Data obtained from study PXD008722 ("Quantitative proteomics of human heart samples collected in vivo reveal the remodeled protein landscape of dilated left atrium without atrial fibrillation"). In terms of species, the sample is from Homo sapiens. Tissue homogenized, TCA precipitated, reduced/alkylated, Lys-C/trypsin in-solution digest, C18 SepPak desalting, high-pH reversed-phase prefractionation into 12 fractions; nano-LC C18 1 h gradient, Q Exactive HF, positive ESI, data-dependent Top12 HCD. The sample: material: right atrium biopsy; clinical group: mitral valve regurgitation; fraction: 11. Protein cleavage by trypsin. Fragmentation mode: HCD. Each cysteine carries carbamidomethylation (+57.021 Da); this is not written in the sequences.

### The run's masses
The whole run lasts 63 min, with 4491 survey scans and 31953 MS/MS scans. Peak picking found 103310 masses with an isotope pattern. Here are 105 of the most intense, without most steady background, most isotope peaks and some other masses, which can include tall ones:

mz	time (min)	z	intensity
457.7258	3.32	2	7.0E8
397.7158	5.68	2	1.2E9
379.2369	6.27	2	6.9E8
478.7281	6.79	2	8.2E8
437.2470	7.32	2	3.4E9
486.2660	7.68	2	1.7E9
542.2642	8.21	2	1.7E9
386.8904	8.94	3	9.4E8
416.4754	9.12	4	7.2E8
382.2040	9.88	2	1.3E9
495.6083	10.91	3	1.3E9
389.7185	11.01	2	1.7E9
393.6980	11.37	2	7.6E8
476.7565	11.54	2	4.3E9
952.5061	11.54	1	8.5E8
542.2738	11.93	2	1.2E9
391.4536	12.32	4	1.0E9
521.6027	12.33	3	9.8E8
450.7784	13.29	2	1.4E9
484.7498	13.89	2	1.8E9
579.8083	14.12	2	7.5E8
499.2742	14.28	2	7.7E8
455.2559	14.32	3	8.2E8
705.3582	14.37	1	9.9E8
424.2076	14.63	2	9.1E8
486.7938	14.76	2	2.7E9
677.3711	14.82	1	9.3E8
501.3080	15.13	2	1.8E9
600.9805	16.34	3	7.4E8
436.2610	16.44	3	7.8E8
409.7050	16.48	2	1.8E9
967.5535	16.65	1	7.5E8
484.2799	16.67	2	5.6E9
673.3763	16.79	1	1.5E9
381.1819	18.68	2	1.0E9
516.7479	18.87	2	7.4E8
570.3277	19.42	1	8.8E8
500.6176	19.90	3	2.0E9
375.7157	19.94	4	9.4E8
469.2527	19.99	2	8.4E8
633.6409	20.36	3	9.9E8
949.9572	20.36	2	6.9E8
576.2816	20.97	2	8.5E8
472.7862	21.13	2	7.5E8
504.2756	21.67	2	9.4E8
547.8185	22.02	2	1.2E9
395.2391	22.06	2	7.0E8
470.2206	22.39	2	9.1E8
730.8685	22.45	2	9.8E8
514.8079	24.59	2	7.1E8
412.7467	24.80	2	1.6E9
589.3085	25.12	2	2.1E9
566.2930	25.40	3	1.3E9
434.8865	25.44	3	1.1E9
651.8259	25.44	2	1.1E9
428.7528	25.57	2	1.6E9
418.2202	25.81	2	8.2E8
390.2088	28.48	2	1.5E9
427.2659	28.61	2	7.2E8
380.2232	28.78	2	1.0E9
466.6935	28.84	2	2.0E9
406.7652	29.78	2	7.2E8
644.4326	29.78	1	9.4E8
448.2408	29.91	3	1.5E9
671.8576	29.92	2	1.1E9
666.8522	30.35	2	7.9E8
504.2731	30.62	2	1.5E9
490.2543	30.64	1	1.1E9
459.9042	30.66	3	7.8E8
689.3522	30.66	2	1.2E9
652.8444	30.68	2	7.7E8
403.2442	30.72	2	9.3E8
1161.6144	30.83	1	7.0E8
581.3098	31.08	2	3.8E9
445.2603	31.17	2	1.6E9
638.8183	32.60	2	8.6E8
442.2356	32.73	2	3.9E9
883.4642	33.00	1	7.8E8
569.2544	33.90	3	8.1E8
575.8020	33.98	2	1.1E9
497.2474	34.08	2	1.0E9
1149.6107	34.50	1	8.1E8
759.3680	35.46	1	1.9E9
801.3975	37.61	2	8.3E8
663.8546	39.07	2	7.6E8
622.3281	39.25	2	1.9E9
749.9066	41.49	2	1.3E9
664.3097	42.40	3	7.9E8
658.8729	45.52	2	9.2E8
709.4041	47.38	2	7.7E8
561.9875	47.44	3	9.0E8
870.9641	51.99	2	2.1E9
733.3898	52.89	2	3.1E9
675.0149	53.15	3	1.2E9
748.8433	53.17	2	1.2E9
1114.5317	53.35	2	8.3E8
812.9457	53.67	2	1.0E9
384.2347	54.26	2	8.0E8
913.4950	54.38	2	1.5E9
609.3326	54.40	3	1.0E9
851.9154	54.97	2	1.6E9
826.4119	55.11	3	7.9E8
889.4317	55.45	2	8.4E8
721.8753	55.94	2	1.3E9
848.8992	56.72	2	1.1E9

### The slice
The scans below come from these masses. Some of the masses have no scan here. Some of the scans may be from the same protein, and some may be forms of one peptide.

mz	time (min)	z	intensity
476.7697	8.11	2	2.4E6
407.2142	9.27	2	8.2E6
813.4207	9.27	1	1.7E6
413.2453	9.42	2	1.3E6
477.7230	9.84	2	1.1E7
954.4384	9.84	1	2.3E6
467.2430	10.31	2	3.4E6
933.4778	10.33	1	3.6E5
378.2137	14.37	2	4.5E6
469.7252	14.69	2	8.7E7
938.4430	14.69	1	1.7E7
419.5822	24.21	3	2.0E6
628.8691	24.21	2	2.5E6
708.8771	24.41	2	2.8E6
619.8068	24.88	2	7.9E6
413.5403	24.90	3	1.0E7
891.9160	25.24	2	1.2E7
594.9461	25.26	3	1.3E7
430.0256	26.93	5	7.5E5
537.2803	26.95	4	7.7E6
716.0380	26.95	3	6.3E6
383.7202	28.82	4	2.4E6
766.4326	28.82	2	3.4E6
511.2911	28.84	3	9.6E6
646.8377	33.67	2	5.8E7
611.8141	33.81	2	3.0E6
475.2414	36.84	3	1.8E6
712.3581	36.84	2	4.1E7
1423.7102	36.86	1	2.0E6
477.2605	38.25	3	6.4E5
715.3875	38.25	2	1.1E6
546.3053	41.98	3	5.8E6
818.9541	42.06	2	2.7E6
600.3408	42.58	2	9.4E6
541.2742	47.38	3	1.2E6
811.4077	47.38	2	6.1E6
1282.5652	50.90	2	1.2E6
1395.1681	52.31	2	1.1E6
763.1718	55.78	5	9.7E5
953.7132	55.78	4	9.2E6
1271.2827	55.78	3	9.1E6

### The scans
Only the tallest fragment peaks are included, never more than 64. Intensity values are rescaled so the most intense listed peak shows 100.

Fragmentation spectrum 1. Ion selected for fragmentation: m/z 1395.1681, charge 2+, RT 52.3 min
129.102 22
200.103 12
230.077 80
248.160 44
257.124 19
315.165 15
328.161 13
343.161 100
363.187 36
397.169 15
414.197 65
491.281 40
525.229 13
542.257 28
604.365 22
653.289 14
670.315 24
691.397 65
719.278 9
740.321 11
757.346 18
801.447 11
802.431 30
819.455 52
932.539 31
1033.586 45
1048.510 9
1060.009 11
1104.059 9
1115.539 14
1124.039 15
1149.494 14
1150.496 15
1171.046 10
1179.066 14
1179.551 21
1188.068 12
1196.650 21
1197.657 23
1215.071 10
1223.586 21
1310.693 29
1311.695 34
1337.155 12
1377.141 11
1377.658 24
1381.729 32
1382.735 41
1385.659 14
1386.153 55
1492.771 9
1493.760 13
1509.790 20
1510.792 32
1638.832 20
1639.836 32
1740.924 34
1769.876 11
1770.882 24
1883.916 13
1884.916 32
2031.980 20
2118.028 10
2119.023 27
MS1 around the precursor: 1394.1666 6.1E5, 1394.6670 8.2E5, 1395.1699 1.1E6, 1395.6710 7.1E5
Peak labels: y1-H2O (129.102), internal AQ (200.103), b2 (230.077), y2 (248.160), internal QQ (257.124), a3 (315.165), internal AQQ (328.161), b3 (343.161), y3 (363.187), b4-NH3 (397.169), b4 (414.197), y4 (491.281), b5-NH3 (525.229), b5 (542.257), y5 (604.365), b6-NH3 (653.289), b6 (670.315), y6 (691.397), b7-NH3 (740.321), b7 (757.346), y7-H2O (801.447), y7-NH3 (802.431), y7 (819.455), y8 (932.539), y9 (1033.586), b10 (1149.494), b10 13C (1150.496), y10 (1196.650), y10 13C (1197.657), y11 (1310.693), y11 13C (1311.695), y12 (1381.729), y12 13C (1382.735), precursor-NH3²⁺ (1385.659), precursor-NH3²⁺ 13C (1386.153), y13-NH3 (1492.771), y13 (1509.790), y13 13C (1510.792), y14 (1638.832), y14 13C (1639.836), y15 (1769.876), y15 13C (1770.882), y16 (1883.916), y16 13C (1884.916), y18 (2118.028), y18 13C (2119.023)
Leading candidate: DNLAQQSFNMEQANYTIQSLKDTK selected as M+2
Estimated confidence: 75%
Other possibilities: DNLAQQSFN[Deamidated]MEQANYTIQSLKDTK selected as M+1 - 20%

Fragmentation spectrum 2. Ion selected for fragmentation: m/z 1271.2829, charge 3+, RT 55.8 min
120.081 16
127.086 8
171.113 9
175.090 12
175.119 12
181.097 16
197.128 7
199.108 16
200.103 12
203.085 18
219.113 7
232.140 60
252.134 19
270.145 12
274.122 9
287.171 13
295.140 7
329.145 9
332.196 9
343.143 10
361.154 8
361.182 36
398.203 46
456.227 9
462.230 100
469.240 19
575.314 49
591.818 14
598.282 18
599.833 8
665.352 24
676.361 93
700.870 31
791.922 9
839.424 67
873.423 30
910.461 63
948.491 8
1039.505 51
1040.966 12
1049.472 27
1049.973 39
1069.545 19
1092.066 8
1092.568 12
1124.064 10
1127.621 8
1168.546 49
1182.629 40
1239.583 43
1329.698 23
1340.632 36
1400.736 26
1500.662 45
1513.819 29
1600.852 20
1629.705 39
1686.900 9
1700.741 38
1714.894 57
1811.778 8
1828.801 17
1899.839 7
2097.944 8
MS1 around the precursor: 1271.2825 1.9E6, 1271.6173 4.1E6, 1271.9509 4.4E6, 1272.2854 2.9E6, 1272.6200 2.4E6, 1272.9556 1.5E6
Peak labels: F immonium (120.081), internal PT-CO (171.113), a2 (175.090), y1 (175.119), y3²⁺ (181.097), internal PV (197.128), internal PT (199.108), internal AQ (200.103), b2 (203.085), internal FA (219.113), y2 (232.140), internal PTA-H2O (252.134), internal PTA (270.145), b3 (274.122), internal QAE (329.145), internal IFA (332.196), b4-H2O (343.143), b4 (361.154), y3 (361.182), internal PTAQ (398.203), b5-H2O (456.227), y4 (462.230), internal PTAQA (469.240), y5 (575.314), b11²⁺ (591.818), internal PTAQAE (598.282), b12²⁺ (665.352), y6 (676.361), b13²⁺ (700.870), b15-H2O²⁺ (791.922), y7 (839.424), b8 (873.423), y8 (910.461), b18-NH3²⁺ (948.491), y9 (1039.505), y19-NH3²⁺ (1040.966), y19²⁺ (1049.472), y19²⁺ 13C (1049.973), b10 (1069.545), b21²⁺ (1092.066), b21²⁺ 13C (1092.568), y10 (1168.546), b11 (1182.629), y11 (1239.583), b12 (1329.698), y12 (1340.632), b13 (1400.736), y13 (1500.662), b14 (1513.819), b15 (1600.852), y14 (1629.705), a16 (1686.900), y15 (1700.741), b16 (1714.894), y16-NH3 (1811.778), y16 (1828.801), y17 (1899.839), y19 (2097.944)
Leading candidate: AMASINERPVIFALSNPTAQAECTAEEAYTLTEGR
Estimated confidence: 99%

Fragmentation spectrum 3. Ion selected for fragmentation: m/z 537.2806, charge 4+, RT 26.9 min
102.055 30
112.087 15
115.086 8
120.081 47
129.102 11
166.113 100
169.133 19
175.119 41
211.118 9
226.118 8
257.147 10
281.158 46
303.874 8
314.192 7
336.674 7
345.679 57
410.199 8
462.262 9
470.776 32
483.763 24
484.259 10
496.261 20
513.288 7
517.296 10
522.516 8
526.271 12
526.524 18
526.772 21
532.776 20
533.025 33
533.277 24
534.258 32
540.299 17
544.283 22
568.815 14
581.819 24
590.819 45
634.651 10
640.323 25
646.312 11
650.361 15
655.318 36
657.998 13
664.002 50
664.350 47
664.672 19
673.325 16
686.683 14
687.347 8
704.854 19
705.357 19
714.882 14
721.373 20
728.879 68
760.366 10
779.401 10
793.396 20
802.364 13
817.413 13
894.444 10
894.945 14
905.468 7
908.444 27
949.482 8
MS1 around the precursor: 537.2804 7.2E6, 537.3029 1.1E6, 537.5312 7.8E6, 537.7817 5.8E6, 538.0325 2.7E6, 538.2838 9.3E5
Peak labels: E immonium (102.055), R-NH3 immonium (112.087), F immonium (120.081), y2²⁺ (166.113), y1 (175.119), b2-NH3 (211.118), internal PQ (226.118), b4²⁺ (257.147), y4²⁺ (281.158), y2-NH3 (314.192), y5-H2O²⁺ (336.674), y5²⁺ (345.679), y6²⁺ (410.199), b8²⁺ (483.763), b4-NH3 (496.261), b4 (513.288), precursor-H2O⁴⁺ (532.776), precursor-NH3⁴⁺ (533.025), precursor-NH3⁴⁺ 13C (533.277), y8²⁺ (534.258), b9²⁺ (540.299), y4-NH3 (544.283), b10-H2O²⁺ (581.819), b10²⁺ (590.819), y15³⁺ (640.323), y10-H2O²⁺ (646.312), y10²⁺ (655.318), b16³⁺ (657.998), b11²⁺ (664.350), y5-NH3 (673.325), y11²⁺ (704.854), y11²⁺ 13C (705.357), b6-NH3 (721.373), b12²⁺ (728.879), y12-NH3²⁺ (760.366), b13²⁺ (793.396), y6-NH3 (802.364), y13²⁺ (817.413), b15²⁺ (908.444), b8-NH3 (949.482)
Leading candidate: ARERPQVELTFEETERR
Estimated confidence: 99%

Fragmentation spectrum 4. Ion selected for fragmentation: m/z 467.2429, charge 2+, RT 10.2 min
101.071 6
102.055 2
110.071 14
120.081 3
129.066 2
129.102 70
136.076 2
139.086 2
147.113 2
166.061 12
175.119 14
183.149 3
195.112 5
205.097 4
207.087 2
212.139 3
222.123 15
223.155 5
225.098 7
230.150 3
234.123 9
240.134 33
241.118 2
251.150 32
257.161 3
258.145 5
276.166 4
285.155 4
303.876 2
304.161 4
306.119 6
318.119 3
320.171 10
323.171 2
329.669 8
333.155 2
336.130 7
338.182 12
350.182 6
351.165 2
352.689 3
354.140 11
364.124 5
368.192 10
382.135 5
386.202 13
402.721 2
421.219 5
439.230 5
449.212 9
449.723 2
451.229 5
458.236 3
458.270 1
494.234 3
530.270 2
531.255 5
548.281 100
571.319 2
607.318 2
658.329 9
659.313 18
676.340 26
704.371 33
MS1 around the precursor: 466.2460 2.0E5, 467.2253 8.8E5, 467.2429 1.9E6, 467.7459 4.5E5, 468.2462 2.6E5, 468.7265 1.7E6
Peak labels: Q immonium (101.071), a1 (102.055), F immonium (120.081), y1 (175.119), a2 (230.150), b2-H2O (240.134), b2-NH3 (241.118), internal KQ (257.161), b2 (258.145), y2 (304.161), y5-H2O²⁺ (329.669), b3-H2O (368.192), b3 (386.202), y6²⁺ (402.721), y3 (451.229), precursor-H2O²⁺ (458.236), y4-H2O (530.270), y4-NH3 (531.255), y4 (548.281), y5-H2O (658.329), y5-NH3 (659.313), y5 (676.340)
Leading candidate: EKQPFER
Estimated confidence: 99%

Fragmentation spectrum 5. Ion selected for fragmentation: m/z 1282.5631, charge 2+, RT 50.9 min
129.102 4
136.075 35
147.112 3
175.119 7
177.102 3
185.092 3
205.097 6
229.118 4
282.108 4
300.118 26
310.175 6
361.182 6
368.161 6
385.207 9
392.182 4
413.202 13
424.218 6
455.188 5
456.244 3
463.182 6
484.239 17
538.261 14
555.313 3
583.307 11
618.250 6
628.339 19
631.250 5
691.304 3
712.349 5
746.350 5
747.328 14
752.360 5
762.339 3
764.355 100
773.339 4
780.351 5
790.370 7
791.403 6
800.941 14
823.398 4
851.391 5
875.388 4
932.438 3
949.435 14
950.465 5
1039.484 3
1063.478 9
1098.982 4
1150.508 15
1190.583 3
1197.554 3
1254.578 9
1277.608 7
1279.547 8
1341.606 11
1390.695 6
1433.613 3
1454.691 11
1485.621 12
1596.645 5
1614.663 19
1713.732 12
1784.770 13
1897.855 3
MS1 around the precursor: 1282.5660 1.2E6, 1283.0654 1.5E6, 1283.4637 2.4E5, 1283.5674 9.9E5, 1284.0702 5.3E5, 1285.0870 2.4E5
Peak labels: y1-H2O (129.102), Y immonium (136.075), y1 (147.112), a2 (177.102), internal PS (185.092), b2 (205.097), internal DI (229.118), internal PSD-H2O (282.108), internal PSD (300.118), y2 (310.175), b3 (368.161), internal PSDI (413.202), y3 (424.218), internal PENN (455.188), internal YPSD (463.182), y4 (538.261), internal PENNY (618.250), y6-H2O (746.350), y6-NH3 (747.328), a7 (752.360), b7-H2O (762.339), y6 (764.355), b7 (780.351), y7-NH3 (875.388), y8 (949.435), y9 (1063.478), y19²⁺ (1098.982), y10 (1150.508), y11 (1279.547), y15 (1784.770)
Leading candidate: GFYPSDISVEW[Trp->Kynurenin]ESNGQPENNYK
Estimated confidence: 85%

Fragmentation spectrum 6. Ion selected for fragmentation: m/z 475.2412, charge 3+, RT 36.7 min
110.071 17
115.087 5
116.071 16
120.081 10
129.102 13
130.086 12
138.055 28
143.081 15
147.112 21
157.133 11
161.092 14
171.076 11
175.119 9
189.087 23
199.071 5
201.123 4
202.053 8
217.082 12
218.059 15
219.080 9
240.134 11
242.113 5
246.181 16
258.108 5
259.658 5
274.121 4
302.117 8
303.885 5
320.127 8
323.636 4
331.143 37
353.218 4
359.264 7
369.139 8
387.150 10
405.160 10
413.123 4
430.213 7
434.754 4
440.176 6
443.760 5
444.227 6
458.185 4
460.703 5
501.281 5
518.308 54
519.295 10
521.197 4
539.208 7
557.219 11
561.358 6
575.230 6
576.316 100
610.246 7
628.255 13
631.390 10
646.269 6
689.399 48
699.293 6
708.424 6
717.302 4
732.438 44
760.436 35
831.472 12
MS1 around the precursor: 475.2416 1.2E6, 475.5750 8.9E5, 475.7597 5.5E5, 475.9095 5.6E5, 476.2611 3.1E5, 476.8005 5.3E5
Peak labels: internal AA-CO (115.087), y1-H2O (129.102), y1-NH3 (130.086), internal AA (143.081), y1 (147.112), a2 (161.092), b2-H2O (171.076), b2 (189.087), internal SE-H2O (199.071), internal SE (217.082), internal GC (218.059), y2 (246.181), b3-H2O (258.108), internal CL (274.121), internal LGC (331.143), y3 (359.264), b4-H2O (387.150), b4 (405.160), internal GCLV (430.213), internal LGCL (444.227), y4-H2O (501.281), y4 (519.295), b6-H2O (575.230), y5 (576.316), b7-H2O (646.269), y6 (689.399), b8-H2O (717.302), y7 (760.436), y8 (831.472)
Leading candidate: STSESTAALGCLVK
Estimated confidence: 99%

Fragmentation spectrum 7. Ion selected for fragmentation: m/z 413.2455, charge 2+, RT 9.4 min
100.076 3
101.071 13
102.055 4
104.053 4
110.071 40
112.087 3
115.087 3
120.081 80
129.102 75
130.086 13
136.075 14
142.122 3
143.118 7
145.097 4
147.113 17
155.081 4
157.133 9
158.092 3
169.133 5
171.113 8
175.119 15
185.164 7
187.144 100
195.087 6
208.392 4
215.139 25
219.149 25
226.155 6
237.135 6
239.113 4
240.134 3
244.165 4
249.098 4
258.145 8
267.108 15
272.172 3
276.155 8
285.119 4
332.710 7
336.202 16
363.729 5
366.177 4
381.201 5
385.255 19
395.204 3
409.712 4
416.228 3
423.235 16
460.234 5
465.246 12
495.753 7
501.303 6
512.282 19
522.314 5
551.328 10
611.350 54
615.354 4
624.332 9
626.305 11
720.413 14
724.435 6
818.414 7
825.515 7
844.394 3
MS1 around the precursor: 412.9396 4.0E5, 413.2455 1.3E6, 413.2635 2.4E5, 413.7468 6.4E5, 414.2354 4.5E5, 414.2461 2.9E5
Peak labels: E immonium (102.055), H immonium (110.071), y1-H2O (129.102), y1-NH3 (130.086), y1 (147.113), a2 (187.144), b2 (215.139), y2-H2O (258.145), y2 (276.155), internal VVH (336.202), internal VHE (366.177), y3-H2O (395.204), internal VVHE (465.246), y4 (512.282), y5 (611.350), y6 (724.435)
Leading candidate: TLVVHEK
Estimated confidence: 99%

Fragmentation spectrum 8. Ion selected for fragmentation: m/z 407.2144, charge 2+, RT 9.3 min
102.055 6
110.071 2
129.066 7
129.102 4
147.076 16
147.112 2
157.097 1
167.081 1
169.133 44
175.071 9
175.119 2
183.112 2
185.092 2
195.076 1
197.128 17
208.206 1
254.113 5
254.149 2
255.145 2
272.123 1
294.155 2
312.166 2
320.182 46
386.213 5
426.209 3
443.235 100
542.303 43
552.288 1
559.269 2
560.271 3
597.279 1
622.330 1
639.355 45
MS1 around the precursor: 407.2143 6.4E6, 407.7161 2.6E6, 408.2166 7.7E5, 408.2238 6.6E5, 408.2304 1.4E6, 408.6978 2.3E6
Peak labels: internal VG-CO (129.102), a2 (147.076), internal VG (157.097), internal SP-H2O (167.081), internal PV-CO (169.133), b2 (175.071), y1 (175.119), internal SP (185.092), internal PV (197.128), b3-H2O (254.113), internal PVG (254.149), y2-NH3 (255.145), b3 (272.123), y3-NH3 (312.166), y7²⁺ (320.182), y4 (386.213), y5-NH3 (426.209), y5 (443.235), y6 (542.303), y7-NH3 (622.330), y7 (639.355)
Leading candidate: SSPVGGGPR
Estimated confidence: 99%

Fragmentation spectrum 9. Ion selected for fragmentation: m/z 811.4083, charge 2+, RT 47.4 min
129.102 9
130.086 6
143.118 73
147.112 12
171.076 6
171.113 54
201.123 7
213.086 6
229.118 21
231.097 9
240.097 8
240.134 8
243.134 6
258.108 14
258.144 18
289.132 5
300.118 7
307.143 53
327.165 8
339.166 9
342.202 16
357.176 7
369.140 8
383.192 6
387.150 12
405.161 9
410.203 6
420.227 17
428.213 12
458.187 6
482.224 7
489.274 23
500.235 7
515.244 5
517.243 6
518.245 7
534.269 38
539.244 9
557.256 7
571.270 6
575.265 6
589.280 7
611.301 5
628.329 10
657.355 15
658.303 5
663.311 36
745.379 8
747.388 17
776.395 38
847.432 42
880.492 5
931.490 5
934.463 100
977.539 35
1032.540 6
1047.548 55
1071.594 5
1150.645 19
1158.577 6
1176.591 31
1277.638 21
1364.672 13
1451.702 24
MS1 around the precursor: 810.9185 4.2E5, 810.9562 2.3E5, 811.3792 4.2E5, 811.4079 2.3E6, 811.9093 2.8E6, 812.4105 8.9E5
Peak labels: y1-H2O (129.102), y1-NH3 (130.086), a2 (143.118), y1 (147.112), b2 (171.113), internal LS (201.123), internal TE-H2O (213.086), internal TE (231.097), b3-H2O (240.134), internal EL (243.134), b3 (258.144), y2-H2O (289.132), y2 (307.143), b4-H2O (327.165), internal LEN-H2O (339.166), internal LEN (357.176), internal SSTE (405.161), y3 (420.227), b5-H2O (428.213), y4-NH3 (517.243), y4 (534.269), b6-H2O (557.256), b6 (575.265), y5 (663.311), y6 (776.395), y7 (847.432), y8 (934.463), y9 (1047.548), y10-H2O (1158.577), y10 (1176.591), y11 (1277.638), y12 (1364.672), y13 (1451.702)
Leading candidate: AVSSTELSALENICK
Estimated confidence: 99%

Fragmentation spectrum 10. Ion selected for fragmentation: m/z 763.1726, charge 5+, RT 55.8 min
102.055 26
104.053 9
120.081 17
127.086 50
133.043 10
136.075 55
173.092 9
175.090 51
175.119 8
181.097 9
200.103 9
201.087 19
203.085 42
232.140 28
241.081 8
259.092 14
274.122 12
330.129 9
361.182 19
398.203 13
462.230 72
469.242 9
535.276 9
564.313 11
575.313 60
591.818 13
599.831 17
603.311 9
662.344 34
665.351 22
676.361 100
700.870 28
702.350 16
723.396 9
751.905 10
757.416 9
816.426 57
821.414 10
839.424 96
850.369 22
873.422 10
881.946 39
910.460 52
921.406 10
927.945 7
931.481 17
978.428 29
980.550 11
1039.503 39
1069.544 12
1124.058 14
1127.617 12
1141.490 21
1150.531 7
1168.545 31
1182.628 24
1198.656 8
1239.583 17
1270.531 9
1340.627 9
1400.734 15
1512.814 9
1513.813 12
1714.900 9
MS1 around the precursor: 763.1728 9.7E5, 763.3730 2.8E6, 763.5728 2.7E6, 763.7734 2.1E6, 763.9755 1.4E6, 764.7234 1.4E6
The same neutral mass as scan 2, in a different charge state and at about the same time. The peaks in common include that scan's y5, y6, y7, y8, y9, y10, y11 and y12.
Peak labels: E immonium (102.055), M immonium (104.053), F immonium (120.081), C(cam) immonium (133.043), Y immonium (136.075), internal TA (173.092), a2 (175.090), y1 (175.119), y3²⁺ (181.097), internal AQ (200.103), internal AE (201.087), b2 (203.085), y2 (232.140), internal EE-H2O (241.081), internal EE (259.092), b3 (274.122), internal AEE (330.129), y3 (361.182), internal PTAQ (398.203), y4 (462.230), internal PTAQA (469.242), b10²⁺ (535.276), y5 (575.313), b11²⁺ (591.818), b12²⁺ (665.351), y6 (676.361), b13²⁺ (700.870), b14²⁺ (757.416), y7-H2O (821.414), y7 (839.424), b8 (873.422), y8 (910.460), y9 (1039.503), b10 (1069.544), y21-NH3²⁺ (1141.490), y10-H2O (1150.531), y10 (1168.545), b11 (1182.628), y11 (1239.583), y12 (1340.627), b13 (1400.734), b14 (1513.813), b16 (1714.900)
Leading candidate: AMASINERPVIFALSNPTAQAECTAEEAYTLTEGR
Estimated confidence: 99%

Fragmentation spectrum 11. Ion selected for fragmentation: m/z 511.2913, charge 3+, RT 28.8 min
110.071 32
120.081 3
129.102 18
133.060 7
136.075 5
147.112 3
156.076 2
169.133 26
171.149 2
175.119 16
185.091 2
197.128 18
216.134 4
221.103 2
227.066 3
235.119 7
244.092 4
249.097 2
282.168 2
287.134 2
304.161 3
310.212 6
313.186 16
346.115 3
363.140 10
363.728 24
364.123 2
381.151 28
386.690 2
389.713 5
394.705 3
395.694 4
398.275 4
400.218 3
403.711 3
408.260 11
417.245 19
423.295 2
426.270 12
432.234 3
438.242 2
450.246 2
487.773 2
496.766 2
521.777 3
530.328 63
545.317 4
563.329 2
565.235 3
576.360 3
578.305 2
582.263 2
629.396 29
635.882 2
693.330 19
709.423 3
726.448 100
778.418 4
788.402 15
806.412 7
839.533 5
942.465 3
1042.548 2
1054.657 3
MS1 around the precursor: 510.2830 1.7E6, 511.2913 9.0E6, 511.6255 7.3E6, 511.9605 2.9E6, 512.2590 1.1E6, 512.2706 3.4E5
Peak labels: H immonium (110.071), internal PV-CO (169.133), y1 (175.119), internal PS (185.091), internal PV (197.128), internal SK (216.134), b2-NH3 (227.066), internal HP (235.119), b2 (244.092), y2-NH3 (287.134), y2 (304.161), internal IPV (310.212), internal PSK (313.186), b3-H2O (363.140), y6²⁺ (363.728), b3-NH3 (364.123), b3 (381.151), b7-H2O²⁺ (394.705), y3-NH3 (400.218), b7²⁺ (403.711), y3 (417.245), internal IPVI (423.295), internal PSKI (426.270), internal HPSK (450.246), y4 (530.328), b5 (565.235), y10²⁺ (576.360), y5 (629.396), y11-H2O²⁺ (635.882), b6 (693.330), y6-NH3 (709.423), y6 (726.448), a7 (778.418), b7-H2O (788.402), b7 (806.412), y7 (839.533), y9 (1054.657)
Leading candidate: DQHPSKIPVIIER
Estimated confidence: 99%

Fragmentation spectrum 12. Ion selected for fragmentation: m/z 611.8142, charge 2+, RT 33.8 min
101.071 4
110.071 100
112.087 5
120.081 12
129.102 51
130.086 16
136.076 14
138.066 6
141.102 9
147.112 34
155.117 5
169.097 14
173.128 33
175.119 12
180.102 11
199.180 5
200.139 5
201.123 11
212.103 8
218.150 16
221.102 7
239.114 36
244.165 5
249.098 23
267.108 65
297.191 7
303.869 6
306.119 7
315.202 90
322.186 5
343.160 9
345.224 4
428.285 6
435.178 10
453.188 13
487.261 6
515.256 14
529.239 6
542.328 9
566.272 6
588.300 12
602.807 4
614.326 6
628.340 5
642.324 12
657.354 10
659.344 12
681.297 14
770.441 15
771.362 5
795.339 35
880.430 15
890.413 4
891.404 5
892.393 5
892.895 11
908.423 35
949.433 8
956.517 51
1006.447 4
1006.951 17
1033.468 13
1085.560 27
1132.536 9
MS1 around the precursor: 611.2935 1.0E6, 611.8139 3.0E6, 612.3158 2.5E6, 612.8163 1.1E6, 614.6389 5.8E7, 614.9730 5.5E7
Peak labels: H immonium (110.071), y1-H2O (129.102), y1-NH3 (130.086), internal PA-CO (141.102), y1 (147.112), internal PA (169.097), y2-H2O (200.139), y2-NH3 (201.123), y2 (218.150), a2 (239.114), b2-H2O (249.098), b2 (267.108), y3-H2O (297.191), y3 (315.202), internal LN[Deamidated]N (343.160), y4 (428.285), b3-H2O (435.178), b3 (453.188), internal WLN[Deamidated]N (529.239), y5 (542.328), b4 (566.272), precursor-H2O²⁺ (602.807), y6 (657.354), b5 (681.297), y7 (770.441), b6 (795.339), a7 (880.430), b7-H2O (890.413), b7-NH3 (891.404), b7 (908.423), y8 (956.517), y9 (1085.560)
Leading candidate: HEWLN[Deamidated]NLPAK
Estimated confidence: 99%

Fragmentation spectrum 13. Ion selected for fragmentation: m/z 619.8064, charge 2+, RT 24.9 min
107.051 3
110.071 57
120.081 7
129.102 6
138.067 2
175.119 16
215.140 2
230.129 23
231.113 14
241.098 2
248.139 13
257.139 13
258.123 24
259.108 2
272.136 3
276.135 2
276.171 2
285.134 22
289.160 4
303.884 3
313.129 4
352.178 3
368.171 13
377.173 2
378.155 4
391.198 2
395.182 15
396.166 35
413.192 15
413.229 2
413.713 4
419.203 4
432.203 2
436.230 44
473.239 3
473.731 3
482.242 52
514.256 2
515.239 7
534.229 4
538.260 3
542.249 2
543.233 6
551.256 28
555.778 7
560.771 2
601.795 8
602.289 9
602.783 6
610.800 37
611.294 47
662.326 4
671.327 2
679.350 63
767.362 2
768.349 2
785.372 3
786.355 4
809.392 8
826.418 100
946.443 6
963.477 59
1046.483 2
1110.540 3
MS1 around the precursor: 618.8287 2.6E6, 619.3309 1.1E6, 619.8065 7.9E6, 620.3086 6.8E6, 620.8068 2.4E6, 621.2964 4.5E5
Peak labels: H immonium (110.071), F immonium (120.081), y1 (175.119), a2 (248.139), internal FH-CO (257.139), b2-H2O (258.123), b2-NH3 (259.108), y2-NH3 (272.136), b2 (276.135), internal FK (276.171), internal FH (285.134), y2 (289.160), internal FKD (391.198), b3-H2O (395.182), b3-NH3 (396.166), b3 (413.192), internal HFK (413.229), y6²⁺ (413.713), y3-NH3 (419.203), internal FHF (432.203), y3 (436.230), y7-H2O²⁺ (473.239), y7-NH3²⁺ (473.731), y7²⁺ (482.242), y4-NH3 (534.229), b4-H2O (542.249), b4-NH3 (543.233), y4 (551.256), y8²⁺ (555.778), precursor-H2O²⁺ (610.800), precursor-NH3²⁺ (611.294), y5-NH3 (662.326), b5-NH3 (671.327), y5 (679.350), b6-H2O (785.372), b6-NH3 (786.355), y6-NH3 (809.392), y6 (826.418), y7-NH3 (946.443), y7 (963.477), b8-H2O (1046.483), y8 (1110.540)
Leading candidate: QFHFKDFNR
Estimated confidence: 99%

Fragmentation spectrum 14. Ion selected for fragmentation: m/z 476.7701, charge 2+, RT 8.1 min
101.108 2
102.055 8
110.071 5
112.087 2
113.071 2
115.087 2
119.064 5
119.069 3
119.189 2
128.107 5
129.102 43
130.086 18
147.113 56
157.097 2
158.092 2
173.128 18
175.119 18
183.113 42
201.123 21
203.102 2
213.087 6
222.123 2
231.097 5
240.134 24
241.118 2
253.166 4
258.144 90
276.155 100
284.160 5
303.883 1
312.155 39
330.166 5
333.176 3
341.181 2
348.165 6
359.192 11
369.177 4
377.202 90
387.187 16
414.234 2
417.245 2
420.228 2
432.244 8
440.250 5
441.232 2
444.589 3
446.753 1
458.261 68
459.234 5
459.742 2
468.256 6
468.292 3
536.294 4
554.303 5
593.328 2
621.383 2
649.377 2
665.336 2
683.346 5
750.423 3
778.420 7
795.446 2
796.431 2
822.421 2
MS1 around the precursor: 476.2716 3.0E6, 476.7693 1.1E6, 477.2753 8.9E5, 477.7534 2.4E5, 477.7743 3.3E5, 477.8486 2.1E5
Peak labels: E immonium (102.055), H immonium (110.071), R-NH3 immonium (112.087), y1-NH3 (158.092), y1 (175.119), b2-NH3 (253.166), y3 (417.245), y6²⁺ (420.228), precursor-NH3²⁺ (468.256), b4 (536.294), y4 (554.303), a5 (621.383), b5 (649.377), y5-H2O (665.336), y5 (683.346), a6 (750.423), b6 (778.420), y6-NH3 (822.421)
Leading candidate: LREHLER
Estimated confidence: 90%

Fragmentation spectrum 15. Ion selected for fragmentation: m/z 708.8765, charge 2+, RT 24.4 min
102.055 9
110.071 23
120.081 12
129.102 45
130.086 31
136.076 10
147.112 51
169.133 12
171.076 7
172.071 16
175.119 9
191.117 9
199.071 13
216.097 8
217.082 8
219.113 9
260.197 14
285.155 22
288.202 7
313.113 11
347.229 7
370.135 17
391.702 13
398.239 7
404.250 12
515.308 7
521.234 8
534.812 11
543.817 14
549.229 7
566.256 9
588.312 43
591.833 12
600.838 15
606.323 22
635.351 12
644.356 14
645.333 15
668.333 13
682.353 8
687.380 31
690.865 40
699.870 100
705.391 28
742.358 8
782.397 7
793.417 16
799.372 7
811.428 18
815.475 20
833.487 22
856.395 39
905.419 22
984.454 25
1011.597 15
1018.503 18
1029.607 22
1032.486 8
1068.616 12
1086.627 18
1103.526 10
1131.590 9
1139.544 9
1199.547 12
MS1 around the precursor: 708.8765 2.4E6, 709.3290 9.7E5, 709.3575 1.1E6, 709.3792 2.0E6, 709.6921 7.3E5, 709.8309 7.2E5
Peak labels: a1 (102.055), y1-H2O (129.102), y1-NH3 (130.086), y1 (147.112), internal NG (172.071), b2-H2O (199.071), b2 (217.082), y2 (260.197), b3-H2O (313.113), y3 (347.229), b4-H2O (370.135), y4 (404.250), y9²⁺ (515.308), y10-H2O²⁺ (534.812), y10²⁺ (543.817), b6-H2O (566.256), y5-H2O (588.312), y11-H2O²⁺ (591.833), y11²⁺ (600.838), y5 (606.323), y12-H2O²⁺ (635.351), y12²⁺ (644.356), y6-H2O (687.380), precursor-H2O²⁺ (699.870), y6 (705.391), b8-H2O (793.417), b8 (811.428), y7-H2O (815.475), y7 (833.487), y9-H2O (1011.597), y9 (1029.607), y10-H2O (1068.616), y10 (1086.627), b11-H2O (1139.544)
Leading candidate: ESNGPVKVW[Oxidation]GSIK
Estimated confidence: 90%

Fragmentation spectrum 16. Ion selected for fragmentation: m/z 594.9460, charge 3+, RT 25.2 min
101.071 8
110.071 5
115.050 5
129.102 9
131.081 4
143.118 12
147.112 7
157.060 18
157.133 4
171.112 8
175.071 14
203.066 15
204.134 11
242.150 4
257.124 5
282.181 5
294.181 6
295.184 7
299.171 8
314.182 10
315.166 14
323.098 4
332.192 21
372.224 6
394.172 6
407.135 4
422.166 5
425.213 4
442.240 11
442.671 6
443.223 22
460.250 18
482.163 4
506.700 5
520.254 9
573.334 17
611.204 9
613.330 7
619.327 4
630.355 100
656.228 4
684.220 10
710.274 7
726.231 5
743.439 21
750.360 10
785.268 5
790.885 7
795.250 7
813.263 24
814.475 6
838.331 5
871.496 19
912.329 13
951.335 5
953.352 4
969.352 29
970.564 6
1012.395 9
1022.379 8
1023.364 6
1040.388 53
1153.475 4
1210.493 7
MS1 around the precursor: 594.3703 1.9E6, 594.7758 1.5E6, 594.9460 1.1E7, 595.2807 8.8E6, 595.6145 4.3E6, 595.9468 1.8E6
Peak labels: Q immonium (101.071), H immonium (110.071), y1-H2O (129.102), internal LG-CO (143.118), y1 (147.112), internal LG (171.112), a2 (175.071), b2 (203.066), y2 (204.134), internal LQ (242.150), internal QQ (257.124), internal GLQ (299.171), y3-H2O (314.182), y3-NH3 (315.166), y3 (332.192), y7²⁺ (372.224), b7²⁺ (407.135), y4-H2O (442.240), y4-NH3 (443.223), y4 (460.250), internal DNDH (482.163), y5 (573.334), y6-NH3 (613.330), y6 (630.355), a6 (656.228), b6 (684.220), y7 (743.439), a7 (785.268), y15²⁺ (790.885), b7-H2O (795.250), b7 (813.263), y8 (814.475), y9 (871.496), b8 (912.329), b9-H2O (951.335), b9 (969.352), y10 (970.564), a10 (1012.395), b10-H2O (1022.379), b10-NH3 (1023.364), b10 (1040.388), b11 (1153.475), b12 (1210.493)
Leading candidate: SDDNDHEVGALGLQQGK
Estimated confidence: 99%

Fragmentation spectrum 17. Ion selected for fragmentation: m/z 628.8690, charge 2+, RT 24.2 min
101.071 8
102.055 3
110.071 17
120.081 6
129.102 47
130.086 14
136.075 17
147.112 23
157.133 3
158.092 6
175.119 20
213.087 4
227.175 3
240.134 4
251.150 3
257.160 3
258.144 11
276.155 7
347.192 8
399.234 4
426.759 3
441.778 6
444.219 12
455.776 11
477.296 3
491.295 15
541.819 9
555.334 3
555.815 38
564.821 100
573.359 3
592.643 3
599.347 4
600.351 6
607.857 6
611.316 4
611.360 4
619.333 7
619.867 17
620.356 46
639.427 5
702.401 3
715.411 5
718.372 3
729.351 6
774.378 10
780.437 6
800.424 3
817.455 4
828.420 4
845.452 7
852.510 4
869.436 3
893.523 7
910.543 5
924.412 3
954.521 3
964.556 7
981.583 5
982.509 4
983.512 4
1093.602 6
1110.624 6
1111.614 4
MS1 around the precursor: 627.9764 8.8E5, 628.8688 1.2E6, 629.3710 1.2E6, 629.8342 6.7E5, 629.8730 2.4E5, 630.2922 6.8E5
Peak labels: E immonium (102.055), y1-H2O (129.102), y1-NH3 (130.086), y1 (147.112), internal LL (227.175), y2-H2O (258.144), y2 (276.155), y3 (347.192), b6²⁺ (399.234), b7²⁺ (455.776), b8²⁺ (491.295), b4 (555.334), b9²⁺ (555.815), y5 (573.359), precursor-H2O²⁺ (619.867), precursor-NH3²⁺ (620.356), y6 (702.401), b6-NH3 (780.437), b7-NH3 (893.523), b7 (910.543), b8-NH3 (964.556), b8 (981.583), b9-NH3 (1093.602), b9 (1110.624)
Leading candidate: RRIEELLAEK
Estimated confidence: 99%

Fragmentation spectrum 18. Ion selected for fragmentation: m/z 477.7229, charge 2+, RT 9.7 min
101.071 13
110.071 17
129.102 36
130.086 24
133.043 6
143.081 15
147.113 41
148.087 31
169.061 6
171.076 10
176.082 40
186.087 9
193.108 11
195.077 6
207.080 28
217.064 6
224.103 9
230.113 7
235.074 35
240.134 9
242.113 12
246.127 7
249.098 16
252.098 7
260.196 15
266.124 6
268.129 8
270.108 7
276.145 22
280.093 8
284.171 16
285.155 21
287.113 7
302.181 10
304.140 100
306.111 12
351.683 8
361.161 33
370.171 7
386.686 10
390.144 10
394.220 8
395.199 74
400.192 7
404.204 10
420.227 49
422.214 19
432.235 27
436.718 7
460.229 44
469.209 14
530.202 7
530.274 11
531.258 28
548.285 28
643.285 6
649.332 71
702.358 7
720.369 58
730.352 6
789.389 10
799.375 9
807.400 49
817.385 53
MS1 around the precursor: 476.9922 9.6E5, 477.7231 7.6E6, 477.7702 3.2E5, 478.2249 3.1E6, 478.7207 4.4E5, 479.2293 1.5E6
Peak labels: Q immonium (101.071), y1-H2O (129.102), y1-NH3 (130.086), C(cam) immonium (133.043), y1 (147.113), b2-CH4SO (171.076), a2 (207.080), b2-H2O (217.064), internal TQ (230.113), b2 (235.074), b3-CH4SO (242.113), y2 (260.196), b3 (306.111), y6-H2O²⁺ (351.683), internal TQC (390.144), y7-H2O²⁺ (395.199), y7²⁺ (404.204), y3 (420.227), precursor-NH3²⁺ (469.209), y4-H2O (530.274), y4-NH3 (531.258), y4 (548.285), y5 (649.332), y6-H2O (702.358), y6 (720.369), y7-H2O (789.389), y7 (807.400)
Leading candidate: M[Oxidation]SATQCLK
Estimated confidence: 99%

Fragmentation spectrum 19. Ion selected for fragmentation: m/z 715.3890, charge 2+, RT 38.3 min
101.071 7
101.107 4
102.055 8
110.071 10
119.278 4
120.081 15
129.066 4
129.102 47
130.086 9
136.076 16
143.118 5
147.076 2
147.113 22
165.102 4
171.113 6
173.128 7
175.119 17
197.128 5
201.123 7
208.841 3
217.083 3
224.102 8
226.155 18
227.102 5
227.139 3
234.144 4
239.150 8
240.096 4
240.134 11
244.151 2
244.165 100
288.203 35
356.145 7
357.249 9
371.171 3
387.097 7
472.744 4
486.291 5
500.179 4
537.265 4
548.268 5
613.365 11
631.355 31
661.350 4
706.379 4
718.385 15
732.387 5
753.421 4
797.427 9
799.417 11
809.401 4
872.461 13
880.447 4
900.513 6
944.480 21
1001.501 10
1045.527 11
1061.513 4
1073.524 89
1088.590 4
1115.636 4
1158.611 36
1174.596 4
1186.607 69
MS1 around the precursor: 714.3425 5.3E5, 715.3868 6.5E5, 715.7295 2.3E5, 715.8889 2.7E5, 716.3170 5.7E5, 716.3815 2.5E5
Peak labels: K immonium (101.107), E immonium (102.055), F immonium (120.081), y1-H2O (129.102), y1-NH3 (130.086), y1 (147.113), y2-H2O (226.155), internal PE (227.102), y2-NH3 (227.139), b2-NH3 (239.150), y2 (244.165), internal PEE (356.145), y3 (357.249), b8²⁺ (472.744), y4 (486.291), b9²⁺ (537.265), b5 (631.355), precursor-H2O²⁺ (706.379), b6 (718.385), b7-H2O (797.427), y7 (799.417), b8 (944.480), a9 (1045.527), y9 (1061.513), b9 (1073.524), a10 (1158.611), y10 (1174.596), b10 (1186.607)
Leading candidate: VRIFDSPEELPK
Estimated confidence: 99%

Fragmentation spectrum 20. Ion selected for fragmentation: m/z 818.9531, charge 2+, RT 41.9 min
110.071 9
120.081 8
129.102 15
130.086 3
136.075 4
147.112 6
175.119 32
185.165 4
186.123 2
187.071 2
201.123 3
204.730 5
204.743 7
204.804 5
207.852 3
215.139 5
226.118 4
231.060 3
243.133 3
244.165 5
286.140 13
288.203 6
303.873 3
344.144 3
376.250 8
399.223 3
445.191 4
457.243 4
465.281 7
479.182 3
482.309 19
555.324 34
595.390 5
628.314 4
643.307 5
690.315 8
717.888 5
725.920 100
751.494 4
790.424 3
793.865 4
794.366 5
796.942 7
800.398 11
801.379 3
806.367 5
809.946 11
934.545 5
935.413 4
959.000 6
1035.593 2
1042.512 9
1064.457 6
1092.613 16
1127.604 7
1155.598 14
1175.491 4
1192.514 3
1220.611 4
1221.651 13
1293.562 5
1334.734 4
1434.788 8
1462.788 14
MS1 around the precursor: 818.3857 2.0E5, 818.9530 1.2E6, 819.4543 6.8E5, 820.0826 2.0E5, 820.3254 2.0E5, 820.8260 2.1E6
Peak labels: y1 (175.119), b2 (187.071), internal LE-CO (215.139), internal LE (243.133), b3 (286.140), y2 (288.203), b4 (399.223), y4-NH3 (465.281), y4 (482.309), y10²⁺ (555.324), y5 (595.390), y13²⁺ (725.920), y6 (751.494), precursor-H2O²⁺ (809.946), y8-NH3 (934.545), y9-NH3 (1035.593), b10 (1042.512), y10-NH3 (1092.613), a11 (1127.604), b11 (1155.598), y11-NH3 (1221.651), y12-NH3 (1334.734), a14 (1434.788), b14 (1462.788)
Leading candidate: ADVLEGTAERLPPIR
Estimated confidence: 99%

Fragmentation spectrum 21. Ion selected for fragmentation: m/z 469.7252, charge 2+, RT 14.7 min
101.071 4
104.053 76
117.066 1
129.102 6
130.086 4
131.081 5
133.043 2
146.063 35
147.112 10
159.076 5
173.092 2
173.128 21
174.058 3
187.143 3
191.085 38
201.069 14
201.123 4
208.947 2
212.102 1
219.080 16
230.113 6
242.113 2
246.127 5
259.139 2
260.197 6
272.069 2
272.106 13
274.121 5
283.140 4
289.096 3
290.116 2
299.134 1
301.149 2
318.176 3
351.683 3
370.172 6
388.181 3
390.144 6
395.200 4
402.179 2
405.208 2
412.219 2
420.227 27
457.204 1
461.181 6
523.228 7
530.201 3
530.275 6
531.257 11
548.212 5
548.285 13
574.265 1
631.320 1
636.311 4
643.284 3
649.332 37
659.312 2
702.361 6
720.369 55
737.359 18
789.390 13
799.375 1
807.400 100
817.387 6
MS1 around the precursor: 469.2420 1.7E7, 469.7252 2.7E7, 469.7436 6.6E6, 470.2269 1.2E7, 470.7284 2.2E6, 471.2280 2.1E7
Against scan 18, this peptide measures about 16.00 Da lighter. Recurring here: scan 18's y1, y2, y3, y4, y5, y6 and y7. Shifted by that mass: scan 18's b2 to 219.080, b3 to 290.116.
Peak labels: Q immonium (101.071), M immonium (104.053), y1-H2O (129.102), y1-NH3 (130.086), internal SA-CO (131.081), C(cam) immonium (133.043), y1 (147.112), internal SA (159.076), internal AT (173.092), a2 (191.085), b2-H2O (201.069), internal TQ-H2O (212.102), b2 (219.080), internal TQ (230.113), internal CL-CO (246.127), y2 (260.197), b3-H2O (272.106), internal CL (274.121), internal ATQ-H2O (283.140), internal QC (289.096), b3 (290.116), internal ATQ (301.149), y6-H2O²⁺ (351.683), internal SATQ (388.181), internal TQC (390.144), y7-H2O²⁺ (395.200), internal QCL (402.179), y3 (420.227), internal ATQC (461.181), y4-H2O (530.275), y4-NH3 (531.257), y4 (548.285), y5-H2O (631.320), y5 (649.332), y6-H2O (702.361), y6 (720.369), y7-H2O (789.390), y7 (807.400)
Leading candidate: MSATQCLK
Estimated confidence: 99%

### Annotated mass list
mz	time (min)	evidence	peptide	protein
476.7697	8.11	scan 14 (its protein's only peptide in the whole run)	LREHLER	FCGRT (or a close relative) (rests on one peptide)
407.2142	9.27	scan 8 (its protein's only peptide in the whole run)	SSPVGGGPR	CDC42EP1 (rests on one peptide)
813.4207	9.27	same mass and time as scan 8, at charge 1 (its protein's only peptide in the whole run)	SSPVGGGPR	CDC42EP1 (rests on one peptide)
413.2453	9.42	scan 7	TLVVHEK	SOD1
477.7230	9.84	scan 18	M[Oxidation]SATQCLK	MYLK3
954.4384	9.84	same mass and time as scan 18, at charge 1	M[Oxidation]SATQCLK	MYLK3
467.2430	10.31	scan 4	EKQPFER	TARS3
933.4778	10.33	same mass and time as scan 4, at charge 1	EKQPFER	TARS3
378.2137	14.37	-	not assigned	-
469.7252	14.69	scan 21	MSATQCLK	MYLK3
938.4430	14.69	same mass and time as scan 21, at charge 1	MSATQCLK	MYLK3
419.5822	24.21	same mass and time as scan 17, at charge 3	RRIEELLAEK	UBA3
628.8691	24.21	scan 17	RRIEELLAEK	UBA3
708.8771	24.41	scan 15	ESNGPVKVW[Oxidation]GSIK	SOD1
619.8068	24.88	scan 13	QFHFKDFNR	PCBD1
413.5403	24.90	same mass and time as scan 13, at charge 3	QFHFKDFNR	PCBD1
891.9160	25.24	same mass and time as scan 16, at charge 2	SDDNDHEVGALGLQQGK	MYLK3
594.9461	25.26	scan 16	SDDNDHEVGALGLQQGK	MYLK3
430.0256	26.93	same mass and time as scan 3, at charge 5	ARERPQVELTFEETERR	MRPL40
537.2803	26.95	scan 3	ARERPQVELTFEETERR	MRPL40
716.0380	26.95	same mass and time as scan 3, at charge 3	ARERPQVELTFEETERR	MRPL40
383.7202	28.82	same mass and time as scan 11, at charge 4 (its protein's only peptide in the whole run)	DQHPSKIPVIIER	MAP1LC3A (rests on one peptide)
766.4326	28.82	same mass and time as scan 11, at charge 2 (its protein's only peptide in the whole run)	DQHPSKIPVIIER	MAP1LC3A (rests on one peptide)
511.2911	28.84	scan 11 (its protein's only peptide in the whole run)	DQHPSKIPVIIER	MAP1LC3A (rests on one peptide)
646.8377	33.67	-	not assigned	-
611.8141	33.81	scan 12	HEWLN[Deamidated]NLPAK	MYLK3
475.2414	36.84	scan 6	STSESTAALGCLVK	IGHG2 (or a close relative)
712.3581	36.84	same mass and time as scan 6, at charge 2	STSESTAALGCLVK	IGHG2 (or a close relative)
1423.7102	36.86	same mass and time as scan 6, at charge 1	STSESTAALGCLVK	IGHG2 (or a close relative)
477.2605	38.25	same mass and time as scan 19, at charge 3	VRIFDSPEELPK	NUP214
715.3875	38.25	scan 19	VRIFDSPEELPK	NUP214
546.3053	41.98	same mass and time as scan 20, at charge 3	ADVLEGTAERLPPIR	MYLK3
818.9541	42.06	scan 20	ADVLEGTAERLPPIR	MYLK3
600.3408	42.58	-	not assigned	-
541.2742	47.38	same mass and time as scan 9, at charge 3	AVSSTELSALENICK	TARS3
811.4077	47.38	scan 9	AVSSTELSALENICK	TARS3
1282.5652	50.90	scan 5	GFYPSDISVEW[Trp->Kynurenin]ESNGQPENNYK	IGHG2
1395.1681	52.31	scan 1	DNLAQQSFNMEQANYTIQSLKDTK selected as M+2 (uncertain)	CHMP5
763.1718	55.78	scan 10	AMASINERPVIFALSNPTAQAECTAEEAYTLTEGR	ME2
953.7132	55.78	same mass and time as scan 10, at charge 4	AMASINERPVIFALSNPTAQAECTAEEAYTLTEGR	ME2
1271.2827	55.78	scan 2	AMASINERPVIFALSNPTAQAECTAEEAYTLTEGR	ME2

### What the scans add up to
- Scans 4 and 9: 2 peptides of Threonine--tRNA ligase 2, cytoplasmic (TARS3, A2RTX5). These scans cover residues 272-286 and 291-297 of its 802 residues.
- Scans 5 and 6: 2 peptides of Immunoglobulin heavy constant gamma 2 (IGHG2, P01859). These scans cover residues 17-30 and 250-271 of its 395 residues. 1 of the peptides could also come from a close relative.
- Scans 7 and 15: 2 peptides of Superoxide dismutase [Cu-Zn] (SOD1, P00441). These scans cover residues 25-37 and 117-123 of its 154 residues.
- Scans 12, 16, 18, 20 and 21: 4 peptides of Myosin light chain kinase 3 (MYLK3, Q32MK0). These scans cover residues 194-208, 433-449 and 759-776 of its 819 residues.